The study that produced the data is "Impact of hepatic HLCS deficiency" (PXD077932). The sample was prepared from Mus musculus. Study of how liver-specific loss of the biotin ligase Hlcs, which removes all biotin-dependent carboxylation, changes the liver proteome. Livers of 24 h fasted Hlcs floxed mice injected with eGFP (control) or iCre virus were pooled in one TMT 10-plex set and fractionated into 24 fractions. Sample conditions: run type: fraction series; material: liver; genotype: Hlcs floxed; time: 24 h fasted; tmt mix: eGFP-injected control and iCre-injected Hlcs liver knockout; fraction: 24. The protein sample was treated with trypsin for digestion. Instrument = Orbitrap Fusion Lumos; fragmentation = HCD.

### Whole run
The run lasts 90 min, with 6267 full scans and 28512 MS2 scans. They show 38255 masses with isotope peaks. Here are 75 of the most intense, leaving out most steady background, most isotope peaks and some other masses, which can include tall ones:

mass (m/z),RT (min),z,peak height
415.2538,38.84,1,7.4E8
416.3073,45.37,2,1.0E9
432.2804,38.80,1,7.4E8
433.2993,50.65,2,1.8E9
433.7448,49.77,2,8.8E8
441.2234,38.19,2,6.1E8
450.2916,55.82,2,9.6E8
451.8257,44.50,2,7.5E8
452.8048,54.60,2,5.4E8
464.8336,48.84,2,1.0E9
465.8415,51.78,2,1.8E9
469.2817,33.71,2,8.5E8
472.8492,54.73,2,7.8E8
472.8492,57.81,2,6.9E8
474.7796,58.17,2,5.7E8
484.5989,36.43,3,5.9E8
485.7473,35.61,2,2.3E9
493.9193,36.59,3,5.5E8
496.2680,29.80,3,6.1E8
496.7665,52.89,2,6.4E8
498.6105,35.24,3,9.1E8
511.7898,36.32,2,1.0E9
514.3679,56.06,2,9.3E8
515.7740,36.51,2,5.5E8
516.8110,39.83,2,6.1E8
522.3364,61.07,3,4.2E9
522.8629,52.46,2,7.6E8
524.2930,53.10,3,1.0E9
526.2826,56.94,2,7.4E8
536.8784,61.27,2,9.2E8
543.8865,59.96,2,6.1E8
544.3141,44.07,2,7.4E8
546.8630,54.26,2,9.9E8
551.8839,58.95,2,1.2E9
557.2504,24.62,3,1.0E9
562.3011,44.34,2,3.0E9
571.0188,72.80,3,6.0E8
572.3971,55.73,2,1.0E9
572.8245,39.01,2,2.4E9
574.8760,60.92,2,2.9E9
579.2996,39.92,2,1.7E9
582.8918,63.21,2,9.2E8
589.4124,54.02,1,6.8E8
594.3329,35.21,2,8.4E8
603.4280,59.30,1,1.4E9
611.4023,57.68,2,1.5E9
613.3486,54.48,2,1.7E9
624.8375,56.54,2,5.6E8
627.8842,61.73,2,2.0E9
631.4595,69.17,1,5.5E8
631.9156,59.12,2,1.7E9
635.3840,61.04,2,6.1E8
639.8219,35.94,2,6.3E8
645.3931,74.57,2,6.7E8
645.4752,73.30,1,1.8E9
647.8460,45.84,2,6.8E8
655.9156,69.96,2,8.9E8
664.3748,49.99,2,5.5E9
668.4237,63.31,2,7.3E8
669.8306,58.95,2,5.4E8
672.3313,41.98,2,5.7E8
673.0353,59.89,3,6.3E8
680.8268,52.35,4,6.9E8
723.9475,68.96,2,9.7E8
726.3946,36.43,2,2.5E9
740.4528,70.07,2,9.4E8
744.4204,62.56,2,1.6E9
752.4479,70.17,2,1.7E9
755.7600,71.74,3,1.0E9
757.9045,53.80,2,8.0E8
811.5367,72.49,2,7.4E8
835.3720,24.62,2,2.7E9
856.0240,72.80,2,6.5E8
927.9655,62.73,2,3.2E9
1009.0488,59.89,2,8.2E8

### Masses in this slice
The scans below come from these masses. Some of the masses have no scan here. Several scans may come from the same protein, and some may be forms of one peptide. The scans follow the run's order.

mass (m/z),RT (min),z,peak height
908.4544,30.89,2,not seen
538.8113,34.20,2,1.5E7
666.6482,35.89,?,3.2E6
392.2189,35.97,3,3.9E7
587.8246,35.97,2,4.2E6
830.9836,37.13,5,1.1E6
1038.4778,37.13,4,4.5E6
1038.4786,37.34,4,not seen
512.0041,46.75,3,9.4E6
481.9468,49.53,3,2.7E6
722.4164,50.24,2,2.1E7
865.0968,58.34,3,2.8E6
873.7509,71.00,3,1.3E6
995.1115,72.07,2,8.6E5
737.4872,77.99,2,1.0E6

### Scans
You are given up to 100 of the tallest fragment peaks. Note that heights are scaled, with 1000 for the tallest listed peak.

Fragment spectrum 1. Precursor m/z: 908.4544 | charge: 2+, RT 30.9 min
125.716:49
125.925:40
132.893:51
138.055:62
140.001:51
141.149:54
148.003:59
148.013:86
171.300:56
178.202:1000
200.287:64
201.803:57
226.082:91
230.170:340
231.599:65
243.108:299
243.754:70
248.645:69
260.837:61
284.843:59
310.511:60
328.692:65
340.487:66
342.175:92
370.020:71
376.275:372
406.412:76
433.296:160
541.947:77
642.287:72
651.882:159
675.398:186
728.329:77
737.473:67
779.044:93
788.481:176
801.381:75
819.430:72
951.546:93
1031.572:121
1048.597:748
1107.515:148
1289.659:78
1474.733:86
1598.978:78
Match: no reliable match

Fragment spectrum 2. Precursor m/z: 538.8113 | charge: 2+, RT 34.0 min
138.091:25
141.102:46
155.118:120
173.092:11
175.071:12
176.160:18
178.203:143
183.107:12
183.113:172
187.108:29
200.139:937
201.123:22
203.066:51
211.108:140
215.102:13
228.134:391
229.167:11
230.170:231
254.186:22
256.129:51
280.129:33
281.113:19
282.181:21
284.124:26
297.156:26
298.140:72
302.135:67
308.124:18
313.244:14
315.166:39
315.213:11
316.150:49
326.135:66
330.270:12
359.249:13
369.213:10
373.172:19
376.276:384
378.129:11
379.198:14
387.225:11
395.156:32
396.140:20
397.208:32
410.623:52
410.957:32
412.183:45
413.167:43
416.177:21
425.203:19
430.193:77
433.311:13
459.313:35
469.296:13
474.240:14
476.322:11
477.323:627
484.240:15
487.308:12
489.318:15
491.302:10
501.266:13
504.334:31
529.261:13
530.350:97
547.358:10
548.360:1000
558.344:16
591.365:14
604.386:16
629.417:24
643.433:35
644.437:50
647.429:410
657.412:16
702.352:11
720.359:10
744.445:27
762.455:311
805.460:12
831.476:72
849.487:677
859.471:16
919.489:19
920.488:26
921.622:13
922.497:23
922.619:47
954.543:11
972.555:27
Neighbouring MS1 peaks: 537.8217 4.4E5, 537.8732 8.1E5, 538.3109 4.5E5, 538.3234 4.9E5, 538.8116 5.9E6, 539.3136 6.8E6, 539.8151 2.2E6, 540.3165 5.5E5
Match: NLSDVATK[+229.1629] (0.99)
Marked peaks: 376.276 -> y1; 477.323 -> y2; 548.360 -> y3; 647.429 -> y4; 762.455 -> y5; 849.487 -> y6; 228.134 -> b2; 315.166 -> b3; 430.193 -> b4; 529.261 -> b5; 359.249 -> y1-NH3; 459.313 -> y2-H2O; 530.350 -> y3-H2O; 629.417 -> y4-H2O; 315.213 -> y4-H2O 2+; 744.445 -> y5-H2O; 831.476 -> y6-H2O; 211.108 -> b2-NH3; 297.156 -> b3-H2O; 298.140 -> b3-NH3; 412.183 -> b4-H2O; 413.167 -> b4-NH3; 200.139 -> a2; 501.266 -> a5; 173.092 -> AT internal; 175.071 -> SD-CO internal; 183.113 -> LS-H2O internal; 187.108 -> DV-CO internal; 201.123 -> LS internal; 203.066 -> SD internal; 215.102 -> DV internal; 284.124 -> SDV-H2O internal; 302.135 -> SDV internal; 316.150 -> LSD internal; 373.172 -> SDVA internal; 230.170 -> cleaved tag

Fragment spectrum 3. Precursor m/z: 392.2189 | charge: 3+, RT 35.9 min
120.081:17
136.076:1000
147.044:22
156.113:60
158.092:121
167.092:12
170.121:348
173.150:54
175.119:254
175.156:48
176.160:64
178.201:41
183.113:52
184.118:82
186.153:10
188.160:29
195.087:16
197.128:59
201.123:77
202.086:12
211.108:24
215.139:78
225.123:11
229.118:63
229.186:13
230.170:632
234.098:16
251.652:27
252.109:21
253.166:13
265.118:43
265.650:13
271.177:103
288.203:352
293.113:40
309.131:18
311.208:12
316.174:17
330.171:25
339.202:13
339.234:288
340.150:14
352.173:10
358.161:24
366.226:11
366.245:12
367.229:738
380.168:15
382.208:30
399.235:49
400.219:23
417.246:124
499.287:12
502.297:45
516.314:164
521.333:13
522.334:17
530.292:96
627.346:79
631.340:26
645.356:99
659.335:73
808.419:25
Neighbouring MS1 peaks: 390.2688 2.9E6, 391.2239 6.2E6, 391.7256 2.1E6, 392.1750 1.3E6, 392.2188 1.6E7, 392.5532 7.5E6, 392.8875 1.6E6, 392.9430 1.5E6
Match: [+229.1629]-HYEVEIR (0.99)
Marked peaks: 175.119 -> y1; 288.203 -> y2; 417.246 -> y3; 516.314 -> y4; 645.356 -> y5; 808.419 -> y6; 367.229 -> b1; 184.118 -> b1 2+; 530.292 -> b2; 265.650 -> b2 2+; 659.335 -> b3; 330.171 -> b3 2+; 158.092 -> y1-NH3; 271.177 -> y2-NH3; 399.235 -> y3-H2O; 400.219 -> y3-NH3; 499.287 -> y4-NH3; 627.346 -> y5-H2O; 339.234 -> a1; 502.297 -> a2; 631.340 -> a3; 201.123 -> EV-CO internal; 211.108 -> EV-H2O internal; 229.118 -> EV internal; 265.118 -> YE-CO internal; 293.113 -> YE internal; 340.150 -> EVE-H2O internal; 358.161 -> EVE internal; 136.076 -> imm Y; 230.170 -> cleaved tag

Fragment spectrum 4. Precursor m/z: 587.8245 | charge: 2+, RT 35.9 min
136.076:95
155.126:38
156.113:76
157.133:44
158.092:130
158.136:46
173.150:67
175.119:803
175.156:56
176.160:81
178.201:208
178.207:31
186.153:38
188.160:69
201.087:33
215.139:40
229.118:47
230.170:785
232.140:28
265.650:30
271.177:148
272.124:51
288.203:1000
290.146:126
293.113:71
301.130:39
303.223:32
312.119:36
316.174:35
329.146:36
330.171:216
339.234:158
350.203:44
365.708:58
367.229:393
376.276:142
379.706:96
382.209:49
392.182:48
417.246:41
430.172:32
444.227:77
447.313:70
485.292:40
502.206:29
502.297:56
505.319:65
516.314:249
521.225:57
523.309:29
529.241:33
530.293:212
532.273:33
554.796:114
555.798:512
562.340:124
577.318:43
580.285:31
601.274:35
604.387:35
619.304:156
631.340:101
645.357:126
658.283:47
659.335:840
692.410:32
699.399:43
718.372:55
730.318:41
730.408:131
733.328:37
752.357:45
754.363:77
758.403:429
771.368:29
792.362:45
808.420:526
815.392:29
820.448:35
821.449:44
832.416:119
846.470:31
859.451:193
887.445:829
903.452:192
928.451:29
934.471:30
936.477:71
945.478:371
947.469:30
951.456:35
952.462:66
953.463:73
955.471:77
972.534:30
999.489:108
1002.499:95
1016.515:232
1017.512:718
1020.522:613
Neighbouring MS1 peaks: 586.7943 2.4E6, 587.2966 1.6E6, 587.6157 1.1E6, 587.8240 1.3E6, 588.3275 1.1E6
The same neutral mass as scan 3, at another charge and at about the same time. Shared peaks include scan 3's b2, b3, y1, y2, y3, y4, y5 and y6.
Match: [+229.1629]-HYEVEIR (0.99)
Marked peaks: 175.119 -> y1; 288.203 -> y2; 417.246 -> y3; 516.314 -> y4; 645.357 -> y5; 808.420 -> y6; 367.229 -> b1; 530.293 -> b2; 659.335 -> b3; 758.403 -> b4; 379.706 -> b4 2+; 887.445 -> b5; 444.227 -> b5 2+; 158.092 -> y1-NH3; 271.177 -> y2-NH3; 339.234 -> a1; 502.297 -> a2; 631.340 -> a3; 730.408 -> a4; 859.451 -> a5; 229.118 -> EV internal; 293.113 -> YE internal; 392.182 -> YEV internal; 521.225 -> YEVE internal; 136.076 -> imm Y; 230.170 -> cleaved tag

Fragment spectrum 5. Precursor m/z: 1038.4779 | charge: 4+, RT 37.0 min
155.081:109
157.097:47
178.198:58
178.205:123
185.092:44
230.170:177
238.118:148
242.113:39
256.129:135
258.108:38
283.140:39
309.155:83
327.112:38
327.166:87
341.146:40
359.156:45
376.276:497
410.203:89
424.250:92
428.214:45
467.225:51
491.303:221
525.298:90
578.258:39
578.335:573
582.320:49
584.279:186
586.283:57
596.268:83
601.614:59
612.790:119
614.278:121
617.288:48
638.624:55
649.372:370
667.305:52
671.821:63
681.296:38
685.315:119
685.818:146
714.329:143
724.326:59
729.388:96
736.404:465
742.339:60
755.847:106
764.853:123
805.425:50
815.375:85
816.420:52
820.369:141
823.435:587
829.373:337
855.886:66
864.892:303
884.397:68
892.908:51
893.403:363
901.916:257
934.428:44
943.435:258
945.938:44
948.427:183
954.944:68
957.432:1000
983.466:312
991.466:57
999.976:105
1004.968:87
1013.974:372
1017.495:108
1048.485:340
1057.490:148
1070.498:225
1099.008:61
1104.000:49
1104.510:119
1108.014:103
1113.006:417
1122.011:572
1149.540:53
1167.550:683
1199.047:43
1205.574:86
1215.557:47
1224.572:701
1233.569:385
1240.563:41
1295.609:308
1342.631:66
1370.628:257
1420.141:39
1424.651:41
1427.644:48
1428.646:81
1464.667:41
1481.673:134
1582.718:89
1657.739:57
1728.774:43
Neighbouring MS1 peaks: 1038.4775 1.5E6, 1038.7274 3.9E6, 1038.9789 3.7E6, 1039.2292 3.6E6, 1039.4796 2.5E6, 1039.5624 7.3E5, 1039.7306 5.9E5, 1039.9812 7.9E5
Match: [+229.1629]-GHTGFSSNSEHGTEAGQISEPGTATGEAGPSC[+57.0215]SSASDK[+229.1629] (0.99)
Marked peaks: 376.276 -> y1; 491.303 -> y2; 578.335 -> y3; 649.372 -> y4; 736.404 -> y5; 823.435 -> y6; 983.466 -> y7; 1070.498 -> y8; 1167.550 -> y9; 584.279 -> y9 2+; 1224.572 -> y10; 612.790 -> y10 2+; 1295.609 -> y11; 1424.651 -> y12; 1481.673 -> y13; 1582.718 -> y14; 954.944 -> y18 2+; 424.250 -> b2; 525.298 -> b3; 582.320 -> b4; 729.388 -> b5; 816.420 -> b6; 1017.495 -> b8; 1233.569 -> b10; 617.288 -> b10 2+; 1370.628 -> b11; 685.818 -> b11 2+; 1427.644 -> b12; 714.329 -> b12 2+; 764.853 -> b13 2+; 1657.739 -> b14; 829.373 -> b14 2+; 1728.774 -> b15; 864.892 -> b15 2+; 893.403 -> b16 2+; 957.432 -> b17 2+; 638.624 -> b17 3+; 1013.974 -> b18 2+; 1057.490 -> b19 2+; 1122.011 -> b20 2+; 1199.047 -> b22 2+; 1428.646 -> b27 2+; 805.425 -> y6-H2O; 1149.540 -> y9-H2O; 945.938 -> y18-H2O 2+; 1215.557 -> b10-H2O; 755.847 -> b13-H2O 2+; 820.369 -> b14-H2O 2+; 855.886 -> b15-H2O 2+; 884.397 -> b16-H2O 2+; 948.427 -> b17-H2O 2+; 1004.968 -> b18-H2O 2+; 1048.485 -> b19-H2O 2+; 1113.006 -> b20-H2O 2+; 1240.563 -> b23-H2O 2+; 1420.141 -> b27-NH3 2+; 1205.574 -> a10; 1342.631 -> a11; 155.081 -> PG internal; 157.097 -> PS-CO internal; 185.092 -> PS internal; 238.118 -> PGT-H2O internal; 242.113 -> GPS internal; 256.129 -> PGT internal; 258.108 -> EAG internal; 327.166 -> PGTA internal; 359.156 -> GTEA internal; 428.214 -> PGTAT internal; 230.170 -> cleaved tag

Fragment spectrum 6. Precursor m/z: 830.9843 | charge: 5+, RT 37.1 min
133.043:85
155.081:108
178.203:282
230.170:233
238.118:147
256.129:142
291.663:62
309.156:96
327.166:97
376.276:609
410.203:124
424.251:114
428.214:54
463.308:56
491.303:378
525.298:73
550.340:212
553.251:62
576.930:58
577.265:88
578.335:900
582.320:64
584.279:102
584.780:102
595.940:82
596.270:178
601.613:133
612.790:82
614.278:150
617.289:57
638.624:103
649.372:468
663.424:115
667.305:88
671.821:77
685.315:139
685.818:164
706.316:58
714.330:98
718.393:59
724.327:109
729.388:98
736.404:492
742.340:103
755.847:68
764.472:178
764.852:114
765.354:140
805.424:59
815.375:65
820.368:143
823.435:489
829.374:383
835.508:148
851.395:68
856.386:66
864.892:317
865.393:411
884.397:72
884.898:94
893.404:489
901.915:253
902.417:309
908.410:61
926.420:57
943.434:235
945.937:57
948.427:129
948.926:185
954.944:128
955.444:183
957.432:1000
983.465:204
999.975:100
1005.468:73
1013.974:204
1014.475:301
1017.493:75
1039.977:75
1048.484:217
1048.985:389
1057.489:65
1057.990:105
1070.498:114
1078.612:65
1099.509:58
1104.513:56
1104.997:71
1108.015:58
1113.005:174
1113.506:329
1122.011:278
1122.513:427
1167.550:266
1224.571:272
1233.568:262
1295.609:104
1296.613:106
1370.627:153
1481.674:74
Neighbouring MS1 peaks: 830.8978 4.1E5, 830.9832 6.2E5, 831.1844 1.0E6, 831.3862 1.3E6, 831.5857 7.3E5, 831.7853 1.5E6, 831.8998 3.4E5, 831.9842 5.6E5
Same neutral mass as scan 5, in a different charge state and at about the same time. Recurring here: scan 5's y8, y9, y9 2+, y10, y10 2+, y11, y13 and y18 2+.
Match: [+229.1629]-GHTGFSSNSEHGTEAGQISEPGTATGEAGPSC[+57.0215]SSASDK[+229.1629] (0.99)
Marked peaks: 376.276 -> y1; 491.303 -> y2; 578.335 -> y3; 649.372 -> y4; 736.404 -> y5; 823.435 -> y6; 983.465 -> y7; 1070.498 -> y8; 1167.550 -> y9; 584.279 -> y9 2+; 1224.571 -> y10; 612.790 -> y10 2+; 1295.609 -> y11; 1481.674 -> y13; 954.944 -> y18 2+; 424.251 -> b2; 525.298 -> b3; 582.320 -> b4; 291.663 -> b4 2+; 729.388 -> b5; 1017.493 -> b8; 1233.568 -> b10; 617.289 -> b10 2+; 1370.627 -> b11; 685.818 -> b11 2+; 714.330 -> b12 2+; 764.852 -> b13 2+; 829.374 -> b14 2+; 553.251 -> b14 3+; 864.892 -> b15 2+; 576.930 -> b15 3+; 893.404 -> b16 2+; 595.940 -> b16 3+; 957.432 -> b17 2+; 638.624 -> b17 3+; 1013.974 -> b18 2+; 1057.489 -> b19 2+; 1122.011 -> b20 2+; 718.393 -> y5-H2O; 805.424 -> y6-H2O; 945.937 -> y18-H2O 2+; 755.847 -> b13-H2O 2+; 820.368 -> b14-H2O 2+; 856.386 -> b15-NH3 2+; 884.397 -> b16-H2O 2+; 948.427 -> b17-H2O 2+; 948.926 -> b17-NH3 2+; 1005.468 -> b18-NH3 2+; 1048.484 -> b19-H2O 2+; 1048.985 -> b19-NH3 2+; 1113.005 -> b20-H2O 2+; 1113.506 -> b20-NH3 2+; 155.081 -> PG internal; 238.118 -> PGT-H2O internal; 256.129 -> PGT internal; 327.166 -> PGTA internal; 428.214 -> PGTAT internal; 133.043 -> imm C(cam); 230.170 -> cleaved tag; 577.265 -> b15 3+ 13C; 584.780 -> y9 2+ 13C; 765.354 -> b13 2+ 13C; 865.393 -> b15 2+ 13C; 884.898 -> b16-H2O 2+ 13C; 955.444 -> y18 2+ 13C; 1014.475 -> b18 2+ 13C; 1057.990 -> b19 2+ 13C; 1122.513 -> b20 2+ 13C; 1296.613 -> y11 13C

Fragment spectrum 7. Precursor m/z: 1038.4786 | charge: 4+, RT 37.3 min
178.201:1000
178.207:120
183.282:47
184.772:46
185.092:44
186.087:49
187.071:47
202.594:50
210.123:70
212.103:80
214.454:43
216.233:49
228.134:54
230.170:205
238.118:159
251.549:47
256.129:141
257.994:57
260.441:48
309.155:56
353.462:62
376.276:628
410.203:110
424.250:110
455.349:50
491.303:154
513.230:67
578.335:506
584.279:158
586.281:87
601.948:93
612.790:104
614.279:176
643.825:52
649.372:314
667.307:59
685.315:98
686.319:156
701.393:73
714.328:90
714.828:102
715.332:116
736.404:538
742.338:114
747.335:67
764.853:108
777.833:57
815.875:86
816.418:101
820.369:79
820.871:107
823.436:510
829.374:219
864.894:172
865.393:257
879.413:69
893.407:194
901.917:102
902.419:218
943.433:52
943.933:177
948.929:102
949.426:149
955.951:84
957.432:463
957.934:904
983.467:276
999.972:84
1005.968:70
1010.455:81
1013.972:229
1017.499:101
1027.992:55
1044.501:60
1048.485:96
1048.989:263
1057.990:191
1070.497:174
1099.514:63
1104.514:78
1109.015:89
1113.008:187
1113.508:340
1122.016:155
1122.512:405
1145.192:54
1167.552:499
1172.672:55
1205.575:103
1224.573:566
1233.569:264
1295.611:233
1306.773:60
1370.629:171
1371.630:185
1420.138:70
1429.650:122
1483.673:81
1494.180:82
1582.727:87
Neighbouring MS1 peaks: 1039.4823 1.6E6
Same neutral mass as scan 6, in a different charge state and at about the same time. The peaks in common include that scan's y6, y7, y8, y9, y9 2+, y10, y10 2+ and y11.
Match: [+229.1629]-GHTGFSSNSEHGTEAGQISEPGTATGEAGPSC[+57.0215]SSASDK[+229.1629] (0.99)
Marked peaks: 376.276 -> y1; 491.303 -> y2; 578.335 -> y3; 649.372 -> y4; 736.404 -> y5; 823.436 -> y6; 983.467 -> y7; 1070.497 -> y8; 1167.552 -> y9; 584.279 -> y9 2+; 1224.573 -> y10; 612.790 -> y10 2+; 1295.611 -> y11; 1582.727 -> y14; 424.250 -> b2; 816.418 -> b6; 1017.499 -> b8; 1233.569 -> b10; 1370.629 -> b11; 714.328 -> b12 2+; 764.853 -> b13 2+; 829.374 -> b14 2+; 864.894 -> b15 2+; 893.407 -> b16 2+; 957.432 -> b17 2+; 1013.972 -> b18 2+; 1122.016 -> b20 2+; 1010.455 -> y19-H2O 2+; 820.369 -> b14-H2O 2+; 1048.485 -> b19-H2O 2+; 1113.008 -> b20-H2O 2+; 1113.508 -> b20-NH3 2+; 1420.138 -> b27-NH3 2+; 1483.673 -> b29-H2O 2+; 1205.575 -> a10; 185.092 -> PS internal; 186.087 -> GQ internal; 187.071 -> GE internal; 238.118 -> PGT-H2O internal; 256.129 -> PGT internal; 230.170 -> cleaved tag; 714.828 -> b12 2+ 13C; 715.332 -> b12 2+ 13C2; 820.871 -> b14-H2O 2+ 13C; 865.393 -> b15 2+ 13C; 957.934 -> b17 2+ 13C; 1122.512 -> b20 2+ 13C; 1371.630 -> b11 13C

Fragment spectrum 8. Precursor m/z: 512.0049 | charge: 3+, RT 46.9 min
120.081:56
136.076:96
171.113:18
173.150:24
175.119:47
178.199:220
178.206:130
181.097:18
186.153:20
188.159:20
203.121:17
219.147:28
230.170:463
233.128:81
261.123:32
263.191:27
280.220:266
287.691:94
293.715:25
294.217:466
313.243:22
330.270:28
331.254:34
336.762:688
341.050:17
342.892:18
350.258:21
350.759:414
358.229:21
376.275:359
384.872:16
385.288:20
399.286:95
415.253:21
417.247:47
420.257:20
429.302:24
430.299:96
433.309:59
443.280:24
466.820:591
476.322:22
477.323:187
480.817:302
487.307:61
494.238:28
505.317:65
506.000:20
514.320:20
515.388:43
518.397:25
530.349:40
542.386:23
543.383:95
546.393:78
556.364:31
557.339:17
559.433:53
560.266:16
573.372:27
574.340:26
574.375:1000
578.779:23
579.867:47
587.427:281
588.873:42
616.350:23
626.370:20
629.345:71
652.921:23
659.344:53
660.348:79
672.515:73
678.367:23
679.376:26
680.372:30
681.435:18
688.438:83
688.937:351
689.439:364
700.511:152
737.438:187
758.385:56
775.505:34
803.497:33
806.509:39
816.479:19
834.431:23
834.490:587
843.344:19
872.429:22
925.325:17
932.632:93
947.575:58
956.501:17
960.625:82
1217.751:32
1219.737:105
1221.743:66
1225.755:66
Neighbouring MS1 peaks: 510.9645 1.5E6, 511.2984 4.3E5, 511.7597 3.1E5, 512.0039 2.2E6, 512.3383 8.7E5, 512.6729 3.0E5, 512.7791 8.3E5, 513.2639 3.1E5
Match: [+229.1629]-K[+229.1629]IPYPTK[+229.1629] (0.99)
Marked peaks: 376.275 -> y1; 477.323 -> y2; 574.375 -> y3; 287.691 -> y3 2+; 737.438 -> y4; 834.490 -> y5; 947.575 -> y6; 587.427 -> b1; 294.217 -> b1 2+; 700.511 -> b2; 350.759 -> b2 2+; 399.286 -> b3 2+; 960.625 -> b4; 480.817 -> b4 2+; 579.867 -> b6 2+; 556.364 -> y3-H2O; 816.479 -> y5-H2O; 559.433 -> a1; 672.515 -> a2; 932.632 -> a4; 506.000 -> prec-H2O 3+; 233.128 -> PY-CO internal; 261.123 -> PY internal; 136.076 -> imm Y; 230.170 -> cleaved tag

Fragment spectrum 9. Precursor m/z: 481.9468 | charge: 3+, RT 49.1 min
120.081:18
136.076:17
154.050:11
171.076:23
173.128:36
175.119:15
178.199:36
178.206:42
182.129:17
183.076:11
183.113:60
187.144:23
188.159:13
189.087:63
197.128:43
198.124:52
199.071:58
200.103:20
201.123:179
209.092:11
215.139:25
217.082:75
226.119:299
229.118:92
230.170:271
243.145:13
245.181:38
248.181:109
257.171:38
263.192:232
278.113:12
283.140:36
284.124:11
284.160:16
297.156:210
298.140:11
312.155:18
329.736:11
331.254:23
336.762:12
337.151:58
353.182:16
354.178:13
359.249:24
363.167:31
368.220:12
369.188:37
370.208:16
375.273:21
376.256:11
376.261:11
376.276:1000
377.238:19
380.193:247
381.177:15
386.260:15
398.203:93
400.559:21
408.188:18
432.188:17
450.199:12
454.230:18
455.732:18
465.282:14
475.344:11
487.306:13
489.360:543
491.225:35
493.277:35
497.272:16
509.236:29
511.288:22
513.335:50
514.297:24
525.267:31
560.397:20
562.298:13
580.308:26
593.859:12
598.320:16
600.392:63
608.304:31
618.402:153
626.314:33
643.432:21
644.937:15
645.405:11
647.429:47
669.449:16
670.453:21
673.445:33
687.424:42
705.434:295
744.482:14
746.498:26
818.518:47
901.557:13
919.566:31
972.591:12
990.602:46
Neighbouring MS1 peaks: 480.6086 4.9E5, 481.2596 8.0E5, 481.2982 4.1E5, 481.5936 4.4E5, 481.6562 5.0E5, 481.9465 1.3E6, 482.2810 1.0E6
Match: VEPQATISEIK[+229.1629] (0.99)
Marked peaks: 376.276 -> y1; 489.360 -> y2; 245.181 -> y2 2+; 618.402 -> y3; 705.434 -> y4; 818.518 -> y5; 919.566 -> y6; 990.602 -> y7; 229.118 -> b2; 454.230 -> b4; 525.267 -> b5; 626.314 -> b6; 359.249 -> y1-NH3; 600.392 -> y3-H2O; 687.424 -> y4-H2O; 901.557 -> y6-H2O; 972.591 -> y7-H2O; 608.304 -> b6-H2O; 201.123 -> a2; 497.272 -> a5; 598.320 -> a6; 187.144 -> TI-CO internal; 189.087 -> SE-CO internal; 197.128 -> TI-H2O internal; 198.124 -> PQ-CO internal; 199.071 -> SE-H2O internal; 200.103 -> QA internal; 215.139 -> TI internal; 217.082 -> SE internal; 226.119 -> PQ internal; 297.156 -> PQA internal; 398.203 -> PQAT internal; 511.288 -> PQATI internal; 230.170 -> cleaved tag

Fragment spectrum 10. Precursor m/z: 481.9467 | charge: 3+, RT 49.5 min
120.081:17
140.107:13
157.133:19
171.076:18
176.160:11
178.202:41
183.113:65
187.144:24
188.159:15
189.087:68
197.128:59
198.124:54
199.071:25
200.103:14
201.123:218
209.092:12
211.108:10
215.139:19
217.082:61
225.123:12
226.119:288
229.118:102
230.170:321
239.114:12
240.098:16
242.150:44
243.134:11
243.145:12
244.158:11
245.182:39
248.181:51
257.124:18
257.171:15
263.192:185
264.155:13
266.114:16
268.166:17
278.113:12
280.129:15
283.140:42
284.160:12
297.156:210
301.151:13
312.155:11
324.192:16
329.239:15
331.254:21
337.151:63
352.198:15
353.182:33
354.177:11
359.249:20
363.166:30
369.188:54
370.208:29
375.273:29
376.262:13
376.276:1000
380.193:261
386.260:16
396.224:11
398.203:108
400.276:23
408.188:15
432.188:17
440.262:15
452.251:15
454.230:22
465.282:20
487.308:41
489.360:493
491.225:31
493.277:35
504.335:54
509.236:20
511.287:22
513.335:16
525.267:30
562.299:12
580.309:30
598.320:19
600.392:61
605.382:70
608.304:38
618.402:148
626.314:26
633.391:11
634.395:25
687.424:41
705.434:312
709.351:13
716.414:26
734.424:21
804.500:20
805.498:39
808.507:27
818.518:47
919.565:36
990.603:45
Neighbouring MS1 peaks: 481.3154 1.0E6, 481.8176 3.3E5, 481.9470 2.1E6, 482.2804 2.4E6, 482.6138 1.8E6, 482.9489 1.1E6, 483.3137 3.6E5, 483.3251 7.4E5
Same precursor as scan 9 and at about the same time. Recurring here: that scan's y1, y2, y2 2+, y3, y4, y5, y6 and y7.
Match: VEPQATISEIK[+229.1629] (0.99)
Marked peaks: 376.276 -> y1; 489.360 -> y2; 245.182 -> y2 2+; 618.402 -> y3; 705.434 -> y4; 818.518 -> y5; 919.565 -> y6; 990.603 -> y7; 229.118 -> b2; 454.230 -> b4; 525.267 -> b5; 626.314 -> b6; 359.249 -> y1-NH3; 600.392 -> y3-H2O; 687.424 -> y4-H2O; 211.108 -> b2-H2O; 608.304 -> b6-H2O; 201.123 -> a2; 598.320 -> a6; 187.144 -> TI-CO internal; 189.087 -> SE-CO internal; 197.128 -> TI-H2O internal; 198.124 -> PQ-CO internal; 199.071 -> SE-H2O internal; 200.103 -> QA internal; 215.139 -> TI internal; 217.082 -> SE internal; 225.123 -> EI-H2O internal; 226.119 -> PQ internal; 243.134 -> EI internal; 283.140 -> QAT-H2O internal; 297.156 -> PQA internal; 301.151 -> QAT internal; 398.203 -> PQAT internal; 511.287 -> PQATI internal; 230.170 -> cleaved tag

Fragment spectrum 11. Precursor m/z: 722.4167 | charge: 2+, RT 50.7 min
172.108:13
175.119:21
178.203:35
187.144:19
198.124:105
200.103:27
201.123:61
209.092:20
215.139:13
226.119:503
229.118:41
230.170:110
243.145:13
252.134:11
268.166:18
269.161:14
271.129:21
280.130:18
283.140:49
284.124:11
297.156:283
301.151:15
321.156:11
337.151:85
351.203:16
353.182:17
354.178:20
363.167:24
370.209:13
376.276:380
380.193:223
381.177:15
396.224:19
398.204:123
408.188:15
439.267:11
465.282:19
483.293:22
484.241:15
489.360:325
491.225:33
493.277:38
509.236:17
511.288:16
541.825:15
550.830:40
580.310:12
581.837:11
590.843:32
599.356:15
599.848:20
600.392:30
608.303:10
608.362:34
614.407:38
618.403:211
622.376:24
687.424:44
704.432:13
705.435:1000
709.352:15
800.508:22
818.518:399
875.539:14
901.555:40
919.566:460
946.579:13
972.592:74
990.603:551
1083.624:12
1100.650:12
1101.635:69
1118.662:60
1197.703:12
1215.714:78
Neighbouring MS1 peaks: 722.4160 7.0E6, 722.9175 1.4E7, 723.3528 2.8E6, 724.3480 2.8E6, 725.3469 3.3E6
Same neutral mass as scan 9, in a different charge state, but 2 min later. The peaks in common include that scan's b2, y1, y2, y3, y4, y5, y6 and y7.
Match: VEPQATISEIK[+229.1629] (0.99)
Marked peaks: 376.276 -> y1; 489.360 -> y2; 618.403 -> y3; 705.435 -> y4; 818.518 -> y5; 919.566 -> y6; 990.603 -> y7; 1118.662 -> y8; 1215.714 -> y9; 608.362 -> y9 2+; 229.118 -> b2; 600.392 -> y3-H2O; 687.424 -> y4-H2O; 800.508 -> y5-H2O; 901.555 -> y6-H2O; 972.592 -> y7-H2O; 1100.650 -> y8-H2O; 1101.635 -> y8-NH3; 550.830 -> y8-H2O 2+; 1197.703 -> y9-H2O; 599.356 -> y9-H2O 2+; 599.848 -> y9-NH3 2+; 608.303 -> b6-H2O; 201.123 -> a2; 172.108 -> QA-CO internal; 187.144 -> TI-CO internal; 198.124 -> PQ-CO internal; 200.103 -> QA internal; 215.139 -> TI internal; 226.119 -> PQ internal; 283.140 -> QAT-H2O internal; 297.156 -> PQA internal; 301.151 -> QAT internal; 398.204 -> PQAT internal; 511.288 -> PQATI internal; 230.170 -> cleaved tag

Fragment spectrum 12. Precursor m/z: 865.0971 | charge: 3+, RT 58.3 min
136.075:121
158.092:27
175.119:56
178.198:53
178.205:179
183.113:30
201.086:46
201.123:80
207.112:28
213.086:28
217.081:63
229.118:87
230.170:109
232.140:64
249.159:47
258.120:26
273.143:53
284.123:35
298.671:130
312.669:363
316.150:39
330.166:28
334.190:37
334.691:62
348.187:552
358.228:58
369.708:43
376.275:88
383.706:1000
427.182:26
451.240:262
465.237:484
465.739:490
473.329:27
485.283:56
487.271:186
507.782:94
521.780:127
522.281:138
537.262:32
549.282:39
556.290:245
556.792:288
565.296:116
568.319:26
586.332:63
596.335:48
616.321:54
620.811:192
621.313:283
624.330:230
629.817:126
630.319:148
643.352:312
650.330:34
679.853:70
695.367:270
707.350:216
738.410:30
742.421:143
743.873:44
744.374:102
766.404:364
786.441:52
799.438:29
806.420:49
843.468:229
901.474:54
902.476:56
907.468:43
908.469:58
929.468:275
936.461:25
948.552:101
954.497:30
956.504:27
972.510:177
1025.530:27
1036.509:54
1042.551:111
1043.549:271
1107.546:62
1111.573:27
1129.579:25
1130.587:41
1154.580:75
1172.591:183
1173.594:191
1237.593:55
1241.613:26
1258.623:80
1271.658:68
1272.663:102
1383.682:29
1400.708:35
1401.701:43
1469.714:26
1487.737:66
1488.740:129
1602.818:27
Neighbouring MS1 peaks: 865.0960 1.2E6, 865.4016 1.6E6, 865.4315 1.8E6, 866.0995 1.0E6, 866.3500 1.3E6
Match: [+229.1629]-QEHAAYISEVEAETVGTGIM[+15.9949]GR (0.99)
Marked peaks: 175.119 -> y1; 232.140 -> y2; 549.282 -> y5; 650.330 -> y6; 707.350 -> y7; 806.420 -> y8; 907.468 -> y9; 1036.509 -> y10; 1107.546 -> y11; 358.228 -> b1; 487.271 -> b2; 624.330 -> b3; 312.669 -> b3 2+; 695.367 -> b4; 348.187 -> b4 2+; 766.404 -> b5; 383.706 -> b5 2+; 929.468 -> b6; 465.237 -> b6 2+; 1042.551 -> b7; 521.780 -> b7 2+; 1129.579 -> b8; 565.296 -> b8 2+; 1258.623 -> b9; 629.817 -> b9 2+; 743.873 -> b11 2+; 158.092 -> y1-NH3; 485.283 -> y5-CH4SO; 586.332 -> y6-CH4SO; 643.352 -> y7-CH4SO; 742.421 -> y8-CH4SO; 843.468 -> y9-CH4SO; 972.510 -> y10-CH4SO; 1043.549 -> y11-CH4SO; 1172.591 -> y12-CH4SO; 1271.658 -> y13-CH4SO; 1400.708 -> y14-CH4SO; 1487.737 -> y15-CH4SO; 1025.530 -> b7-NH3; 1111.573 -> b8-H2O; 556.290 -> b8-H2O 2+; 620.811 -> b9-H2O 2+; 1469.714 -> b11-NH3; 596.335 -> a3; 738.410 -> a5; 901.474 -> a6; 183.113 -> IS-H2O internal; 201.086 -> EA internal; 201.123 -> IS internal; 217.081 -> SE internal; 229.118 -> EV internal; 316.150 -> SEV internal; 330.166 -> ISE internal; 136.075 -> imm Y; 230.170 -> cleaved tag; 465.739 -> b6 2+ 13C; 522.281 -> b7 2+ 13C; 556.792 -> b8-H2O 2+ 13C; 621.313 -> b9-H2O 2+ 13C; 630.319 -> b9 2+ 13C; 902.476 -> a6 13C; 1173.594 -> y12-CH4SO 13C; 1272.663 -> y13-CH4SO 13C; 1401.701 -> y14-CH4SO 13C

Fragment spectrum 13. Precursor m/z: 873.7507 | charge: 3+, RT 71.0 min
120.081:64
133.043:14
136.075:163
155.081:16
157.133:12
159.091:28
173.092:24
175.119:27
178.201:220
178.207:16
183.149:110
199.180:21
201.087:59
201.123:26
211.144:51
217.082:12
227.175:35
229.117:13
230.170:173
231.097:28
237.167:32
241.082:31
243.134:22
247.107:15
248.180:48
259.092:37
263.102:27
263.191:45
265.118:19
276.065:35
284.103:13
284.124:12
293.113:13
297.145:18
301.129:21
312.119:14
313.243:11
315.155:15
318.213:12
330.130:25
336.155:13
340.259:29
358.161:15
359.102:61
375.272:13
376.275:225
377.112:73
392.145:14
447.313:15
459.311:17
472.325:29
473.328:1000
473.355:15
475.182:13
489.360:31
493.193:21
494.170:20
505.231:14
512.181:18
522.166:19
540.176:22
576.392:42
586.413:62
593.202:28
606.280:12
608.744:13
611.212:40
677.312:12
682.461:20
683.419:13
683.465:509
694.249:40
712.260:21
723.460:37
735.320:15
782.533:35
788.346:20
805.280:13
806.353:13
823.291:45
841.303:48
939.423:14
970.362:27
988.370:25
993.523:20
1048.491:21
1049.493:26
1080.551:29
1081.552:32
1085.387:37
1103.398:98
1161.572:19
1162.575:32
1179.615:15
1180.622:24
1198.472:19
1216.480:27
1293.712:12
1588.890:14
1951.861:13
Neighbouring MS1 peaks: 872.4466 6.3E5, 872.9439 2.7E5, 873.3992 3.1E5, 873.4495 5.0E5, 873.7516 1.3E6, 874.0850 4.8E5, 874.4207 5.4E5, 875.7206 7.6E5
Match: C[+57.0215]DTYATEFDLEAEEYVPLPK[+229.1629] (0.99)
Marked peaks: 376.275 -> y1; 473.328 -> y2; 237.167 -> y2 2+; 586.413 -> y3; 683.465 -> y4; 782.533 -> y5; 276.065 -> b2; 377.112 -> b3; 540.176 -> b4; 611.212 -> b5; 712.260 -> b6; 841.303 -> b7; 988.370 -> b8; 1103.398 -> b9; 1216.480 -> b10; 359.102 -> b3-H2O; 522.166 -> b4-H2O; 593.202 -> b5-H2O; 694.249 -> b6-H2O; 823.291 -> b7-H2O; 970.362 -> b8-H2O; 1085.387 -> b9-H2O; 1198.472 -> b10-H2O; 133.043 -> a1; 512.181 -> a4; 155.081 -> AT-H2O internal; 173.092 -> AT internal; 183.149 -> PL-CO internal; 201.087 -> EA internal; 201.123 -> DL-CO internal; 211.144 -> PL internal; 217.082 -> DT internal; 229.117 -> DL internal; 231.097 -> TE internal; 241.082 -> EE-H2O internal; 243.134 -> LE internal; 247.107 -> TY-H2O internal; 259.092 -> EE internal; 263.102 -> FD internal; 265.118 -> TY internal; 293.113 -> EY internal; 312.119 -> EAE-H2O internal; 330.130 -> EAE internal; 336.155 -> TYA internal; 358.161 -> DLE internal; 392.145 -> EFD internal; 493.193 -> TEFD internal; 505.231 -> EFDL internal; 120.081 -> imm F; 136.075 -> imm Y; 230.170 -> cleaved tag

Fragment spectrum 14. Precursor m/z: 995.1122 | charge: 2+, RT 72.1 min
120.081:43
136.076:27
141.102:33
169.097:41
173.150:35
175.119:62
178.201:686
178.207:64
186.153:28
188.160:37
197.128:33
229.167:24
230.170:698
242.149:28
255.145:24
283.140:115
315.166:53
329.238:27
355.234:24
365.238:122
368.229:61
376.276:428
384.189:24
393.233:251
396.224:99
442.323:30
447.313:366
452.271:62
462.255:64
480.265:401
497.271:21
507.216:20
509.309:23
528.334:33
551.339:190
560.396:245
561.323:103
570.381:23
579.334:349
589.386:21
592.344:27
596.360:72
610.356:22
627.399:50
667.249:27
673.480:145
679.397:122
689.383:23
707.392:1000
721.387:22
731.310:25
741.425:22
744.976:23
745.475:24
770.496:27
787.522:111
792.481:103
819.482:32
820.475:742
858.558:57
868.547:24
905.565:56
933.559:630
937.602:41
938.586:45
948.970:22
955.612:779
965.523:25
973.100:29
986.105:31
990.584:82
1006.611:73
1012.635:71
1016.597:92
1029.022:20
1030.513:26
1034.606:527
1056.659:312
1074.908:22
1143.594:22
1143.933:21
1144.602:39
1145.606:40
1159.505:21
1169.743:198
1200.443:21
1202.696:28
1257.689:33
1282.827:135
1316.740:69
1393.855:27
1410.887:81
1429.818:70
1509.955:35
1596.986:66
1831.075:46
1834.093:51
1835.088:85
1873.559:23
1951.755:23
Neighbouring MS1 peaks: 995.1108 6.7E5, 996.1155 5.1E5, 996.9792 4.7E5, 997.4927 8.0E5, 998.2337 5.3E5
Match: [+229.1629]-YSVQLLTPANLLAK[+229.1629] (0.99)
Marked peaks: 376.276 -> y1; 447.313 -> y2; 560.396 -> y3; 673.480 -> y4; 787.522 -> y5; 858.558 -> y6; 955.612 -> y7; 1056.659 -> y8; 1169.743 -> y9; 1282.827 -> y10; 1410.887 -> y11; 1509.955 -> y12; 1596.986 -> y13; 393.233 -> b1; 480.265 -> b2; 579.334 -> b3; 707.392 -> b4; 820.475 -> b5; 933.559 -> b6; 1034.606 -> b7; 1202.696 -> b9; 1316.740 -> b10; 1429.818 -> b11; 770.496 -> y5-NH3; 938.586 -> y7-NH3; 1393.855 -> y11-NH3; 462.255 -> b2-H2O; 561.323 -> b3-H2O; 689.383 -> b4-H2O; 1016.597 -> b7-H2O; 365.238 -> a1; 452.271 -> a2; 551.339 -> a3; 679.397 -> a4; 792.481 -> a5; 905.565 -> a6; 1006.611 -> a7; 986.105 -> prec-H2O 2+; 141.102 -> PA-CO internal; 169.097 -> PA internal; 242.149 -> QL internal; 283.140 -> PAN internal; 315.166 -> SVQ internal; 355.234 -> QLL internal; 384.189 -> TPAN internal; 396.224 -> PANL internal; 509.309 -> PANLL internal; 136.076 -> imm Y; 230.170 -> cleaved tag

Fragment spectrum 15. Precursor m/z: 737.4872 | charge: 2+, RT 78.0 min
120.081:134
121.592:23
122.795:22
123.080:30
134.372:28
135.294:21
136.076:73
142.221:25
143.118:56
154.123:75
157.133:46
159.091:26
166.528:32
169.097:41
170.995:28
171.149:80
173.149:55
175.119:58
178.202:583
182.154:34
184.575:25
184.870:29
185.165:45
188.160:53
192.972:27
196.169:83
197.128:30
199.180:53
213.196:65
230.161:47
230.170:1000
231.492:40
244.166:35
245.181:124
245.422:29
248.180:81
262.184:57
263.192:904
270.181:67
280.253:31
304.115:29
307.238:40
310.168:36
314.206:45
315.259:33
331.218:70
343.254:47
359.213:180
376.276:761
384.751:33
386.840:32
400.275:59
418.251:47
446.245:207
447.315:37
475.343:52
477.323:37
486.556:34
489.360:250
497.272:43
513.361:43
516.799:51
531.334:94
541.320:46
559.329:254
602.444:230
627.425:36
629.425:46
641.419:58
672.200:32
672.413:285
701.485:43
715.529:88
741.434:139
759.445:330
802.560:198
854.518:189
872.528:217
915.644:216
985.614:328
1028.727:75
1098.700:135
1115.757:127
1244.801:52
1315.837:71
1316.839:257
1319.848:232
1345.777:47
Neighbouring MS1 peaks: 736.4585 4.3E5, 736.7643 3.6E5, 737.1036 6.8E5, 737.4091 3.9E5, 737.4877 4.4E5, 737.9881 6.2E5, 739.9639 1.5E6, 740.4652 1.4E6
Match: [+229.1629]-ESILSLLIK[+229.1629] (0.99)
Marked peaks: 376.276 -> y1; 489.360 -> y2; 602.444 -> y3; 715.529 -> y4; 802.560 -> y5; 915.644 -> y6; 1028.727 -> y7; 1115.757 -> y8; 359.213 -> b1; 446.245 -> b2; 559.329 -> b3; 672.413 -> b4; 759.445 -> b5; 872.528 -> b6; 985.614 -> b7; 1098.700 -> b8; 541.320 -> b3-H2O; 741.434 -> b5-H2O; 854.518 -> b6-H2O; 331.218 -> a1; 418.251 -> a2; 531.334 -> a3; 314.206 -> SIL internal; 230.170 -> cleaved tag

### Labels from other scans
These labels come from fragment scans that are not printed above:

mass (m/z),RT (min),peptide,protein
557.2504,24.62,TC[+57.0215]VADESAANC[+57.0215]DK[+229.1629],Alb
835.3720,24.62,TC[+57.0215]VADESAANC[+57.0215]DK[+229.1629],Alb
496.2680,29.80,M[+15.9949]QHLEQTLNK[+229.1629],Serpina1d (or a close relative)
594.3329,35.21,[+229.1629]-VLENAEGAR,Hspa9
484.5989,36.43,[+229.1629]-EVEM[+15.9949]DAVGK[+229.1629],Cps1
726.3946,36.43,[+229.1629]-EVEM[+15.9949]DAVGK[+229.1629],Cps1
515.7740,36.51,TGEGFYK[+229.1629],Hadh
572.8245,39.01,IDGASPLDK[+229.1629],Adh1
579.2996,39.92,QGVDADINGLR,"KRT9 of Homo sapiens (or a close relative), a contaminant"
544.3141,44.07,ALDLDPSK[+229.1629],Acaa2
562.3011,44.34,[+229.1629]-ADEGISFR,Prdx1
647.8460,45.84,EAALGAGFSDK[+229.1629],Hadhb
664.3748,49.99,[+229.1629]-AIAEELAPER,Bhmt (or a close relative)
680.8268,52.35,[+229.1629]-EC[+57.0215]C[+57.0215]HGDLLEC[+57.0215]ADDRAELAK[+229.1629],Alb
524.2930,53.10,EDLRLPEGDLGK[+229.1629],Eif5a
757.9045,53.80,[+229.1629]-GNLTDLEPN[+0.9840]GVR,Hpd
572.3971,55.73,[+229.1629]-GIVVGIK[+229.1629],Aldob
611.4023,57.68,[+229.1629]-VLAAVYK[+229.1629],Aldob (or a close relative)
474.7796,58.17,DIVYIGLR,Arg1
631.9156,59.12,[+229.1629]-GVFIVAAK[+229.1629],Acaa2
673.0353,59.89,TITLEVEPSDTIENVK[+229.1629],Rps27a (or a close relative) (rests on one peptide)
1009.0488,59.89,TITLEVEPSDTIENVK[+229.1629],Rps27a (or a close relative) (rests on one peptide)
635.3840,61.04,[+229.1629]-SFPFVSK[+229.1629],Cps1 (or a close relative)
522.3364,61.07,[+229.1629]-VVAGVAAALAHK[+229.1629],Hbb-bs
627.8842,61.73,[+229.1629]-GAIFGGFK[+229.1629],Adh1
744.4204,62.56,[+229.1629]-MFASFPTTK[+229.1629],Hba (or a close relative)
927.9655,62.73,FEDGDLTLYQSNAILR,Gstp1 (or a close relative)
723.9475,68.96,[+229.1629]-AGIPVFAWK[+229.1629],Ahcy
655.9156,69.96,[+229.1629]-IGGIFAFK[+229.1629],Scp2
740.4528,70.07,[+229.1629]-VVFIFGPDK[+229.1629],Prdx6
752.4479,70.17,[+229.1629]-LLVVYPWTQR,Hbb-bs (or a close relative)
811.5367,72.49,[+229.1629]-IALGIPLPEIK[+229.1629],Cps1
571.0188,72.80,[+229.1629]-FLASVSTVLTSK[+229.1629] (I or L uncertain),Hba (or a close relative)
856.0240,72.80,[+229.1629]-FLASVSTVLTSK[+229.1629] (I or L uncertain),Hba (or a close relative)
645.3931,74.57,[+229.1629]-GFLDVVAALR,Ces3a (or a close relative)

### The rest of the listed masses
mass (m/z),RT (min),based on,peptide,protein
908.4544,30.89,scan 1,unassigned,-
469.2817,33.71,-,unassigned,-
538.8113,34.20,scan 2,NLSDVATK[+229.1629],Jup
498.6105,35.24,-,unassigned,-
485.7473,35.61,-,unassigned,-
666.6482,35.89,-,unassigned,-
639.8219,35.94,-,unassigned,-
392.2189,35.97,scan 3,[+229.1629]-HYEVEIR,Tecr
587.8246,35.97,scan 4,[+229.1629]-HYEVEIR,Tecr
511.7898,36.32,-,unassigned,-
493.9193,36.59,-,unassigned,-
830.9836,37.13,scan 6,[+229.1629]-GHTGFSSNSEHGTEAGQISEPGTATGEAGPSC[+57.0215]SSASDK[+229.1629],Ppm1g
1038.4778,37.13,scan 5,[+229.1629]-GHTGFSSNSEHGTEAGQISEPGTATGEAGPSC[+57.0215]SSASDK[+229.1629],Ppm1g
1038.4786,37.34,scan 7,[+229.1629]-GHTGFSSNSEHGTEAGQISEPGTATGEAGPSC[+57.0215]SSASDK[+229.1629],Ppm1g
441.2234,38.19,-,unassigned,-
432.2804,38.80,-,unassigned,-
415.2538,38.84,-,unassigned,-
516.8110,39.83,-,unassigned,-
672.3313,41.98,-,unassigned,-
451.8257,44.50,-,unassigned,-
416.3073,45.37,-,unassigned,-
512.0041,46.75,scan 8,[+229.1629]-K[+229.1629]IPYPTK[+229.1629],Tecr
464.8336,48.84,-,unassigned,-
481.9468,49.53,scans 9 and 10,VEPQATISEIK[+229.1629],Tecr
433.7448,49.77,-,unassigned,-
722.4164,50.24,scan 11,VEPQATISEIK[+229.1629],Tecr
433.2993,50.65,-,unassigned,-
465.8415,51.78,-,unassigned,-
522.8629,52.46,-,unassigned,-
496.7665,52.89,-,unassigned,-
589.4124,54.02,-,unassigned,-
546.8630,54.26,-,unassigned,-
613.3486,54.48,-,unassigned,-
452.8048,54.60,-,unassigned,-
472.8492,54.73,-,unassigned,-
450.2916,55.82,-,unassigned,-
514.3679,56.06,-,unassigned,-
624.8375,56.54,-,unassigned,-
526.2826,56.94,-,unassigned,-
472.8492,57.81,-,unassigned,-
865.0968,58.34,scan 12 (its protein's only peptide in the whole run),[+229.1629]-QEHAAYISEVEAETVGTGIM[+15.9949]GR,Inpp5b (rests on one peptide)
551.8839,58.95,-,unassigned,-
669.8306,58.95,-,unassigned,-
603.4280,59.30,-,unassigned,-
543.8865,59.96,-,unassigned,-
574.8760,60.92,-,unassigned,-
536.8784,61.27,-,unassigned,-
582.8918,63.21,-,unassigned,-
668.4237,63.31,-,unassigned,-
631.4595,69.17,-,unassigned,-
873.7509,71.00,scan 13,C[+57.0215]DTYATEFDLEAEEYVPLPK[+229.1629],Ruvbl1
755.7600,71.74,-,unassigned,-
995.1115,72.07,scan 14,[+229.1629]-YSVQLLTPANLLAK[+229.1629],Ruvbl1
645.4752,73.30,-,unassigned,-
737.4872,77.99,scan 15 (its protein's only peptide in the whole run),[+229.1629]-ESILSLLIK[+229.1629],Ubr3 (rests on one peptide)

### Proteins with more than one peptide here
- Scans 3, 4, 8, 9, 10 and 11: 3 peptides of Very-long-chain enoyl-CoA reductase (Tecr, Q9CY27). These scans cover residues 3-9, 23-33 and 227-233 of its 308 residues.
- Scans 13 and 14: 2 peptides of RuvB-like 1 (Ruvbl1, P60122). These scans cover residues 206-225 and 405-418 of its 456 residues.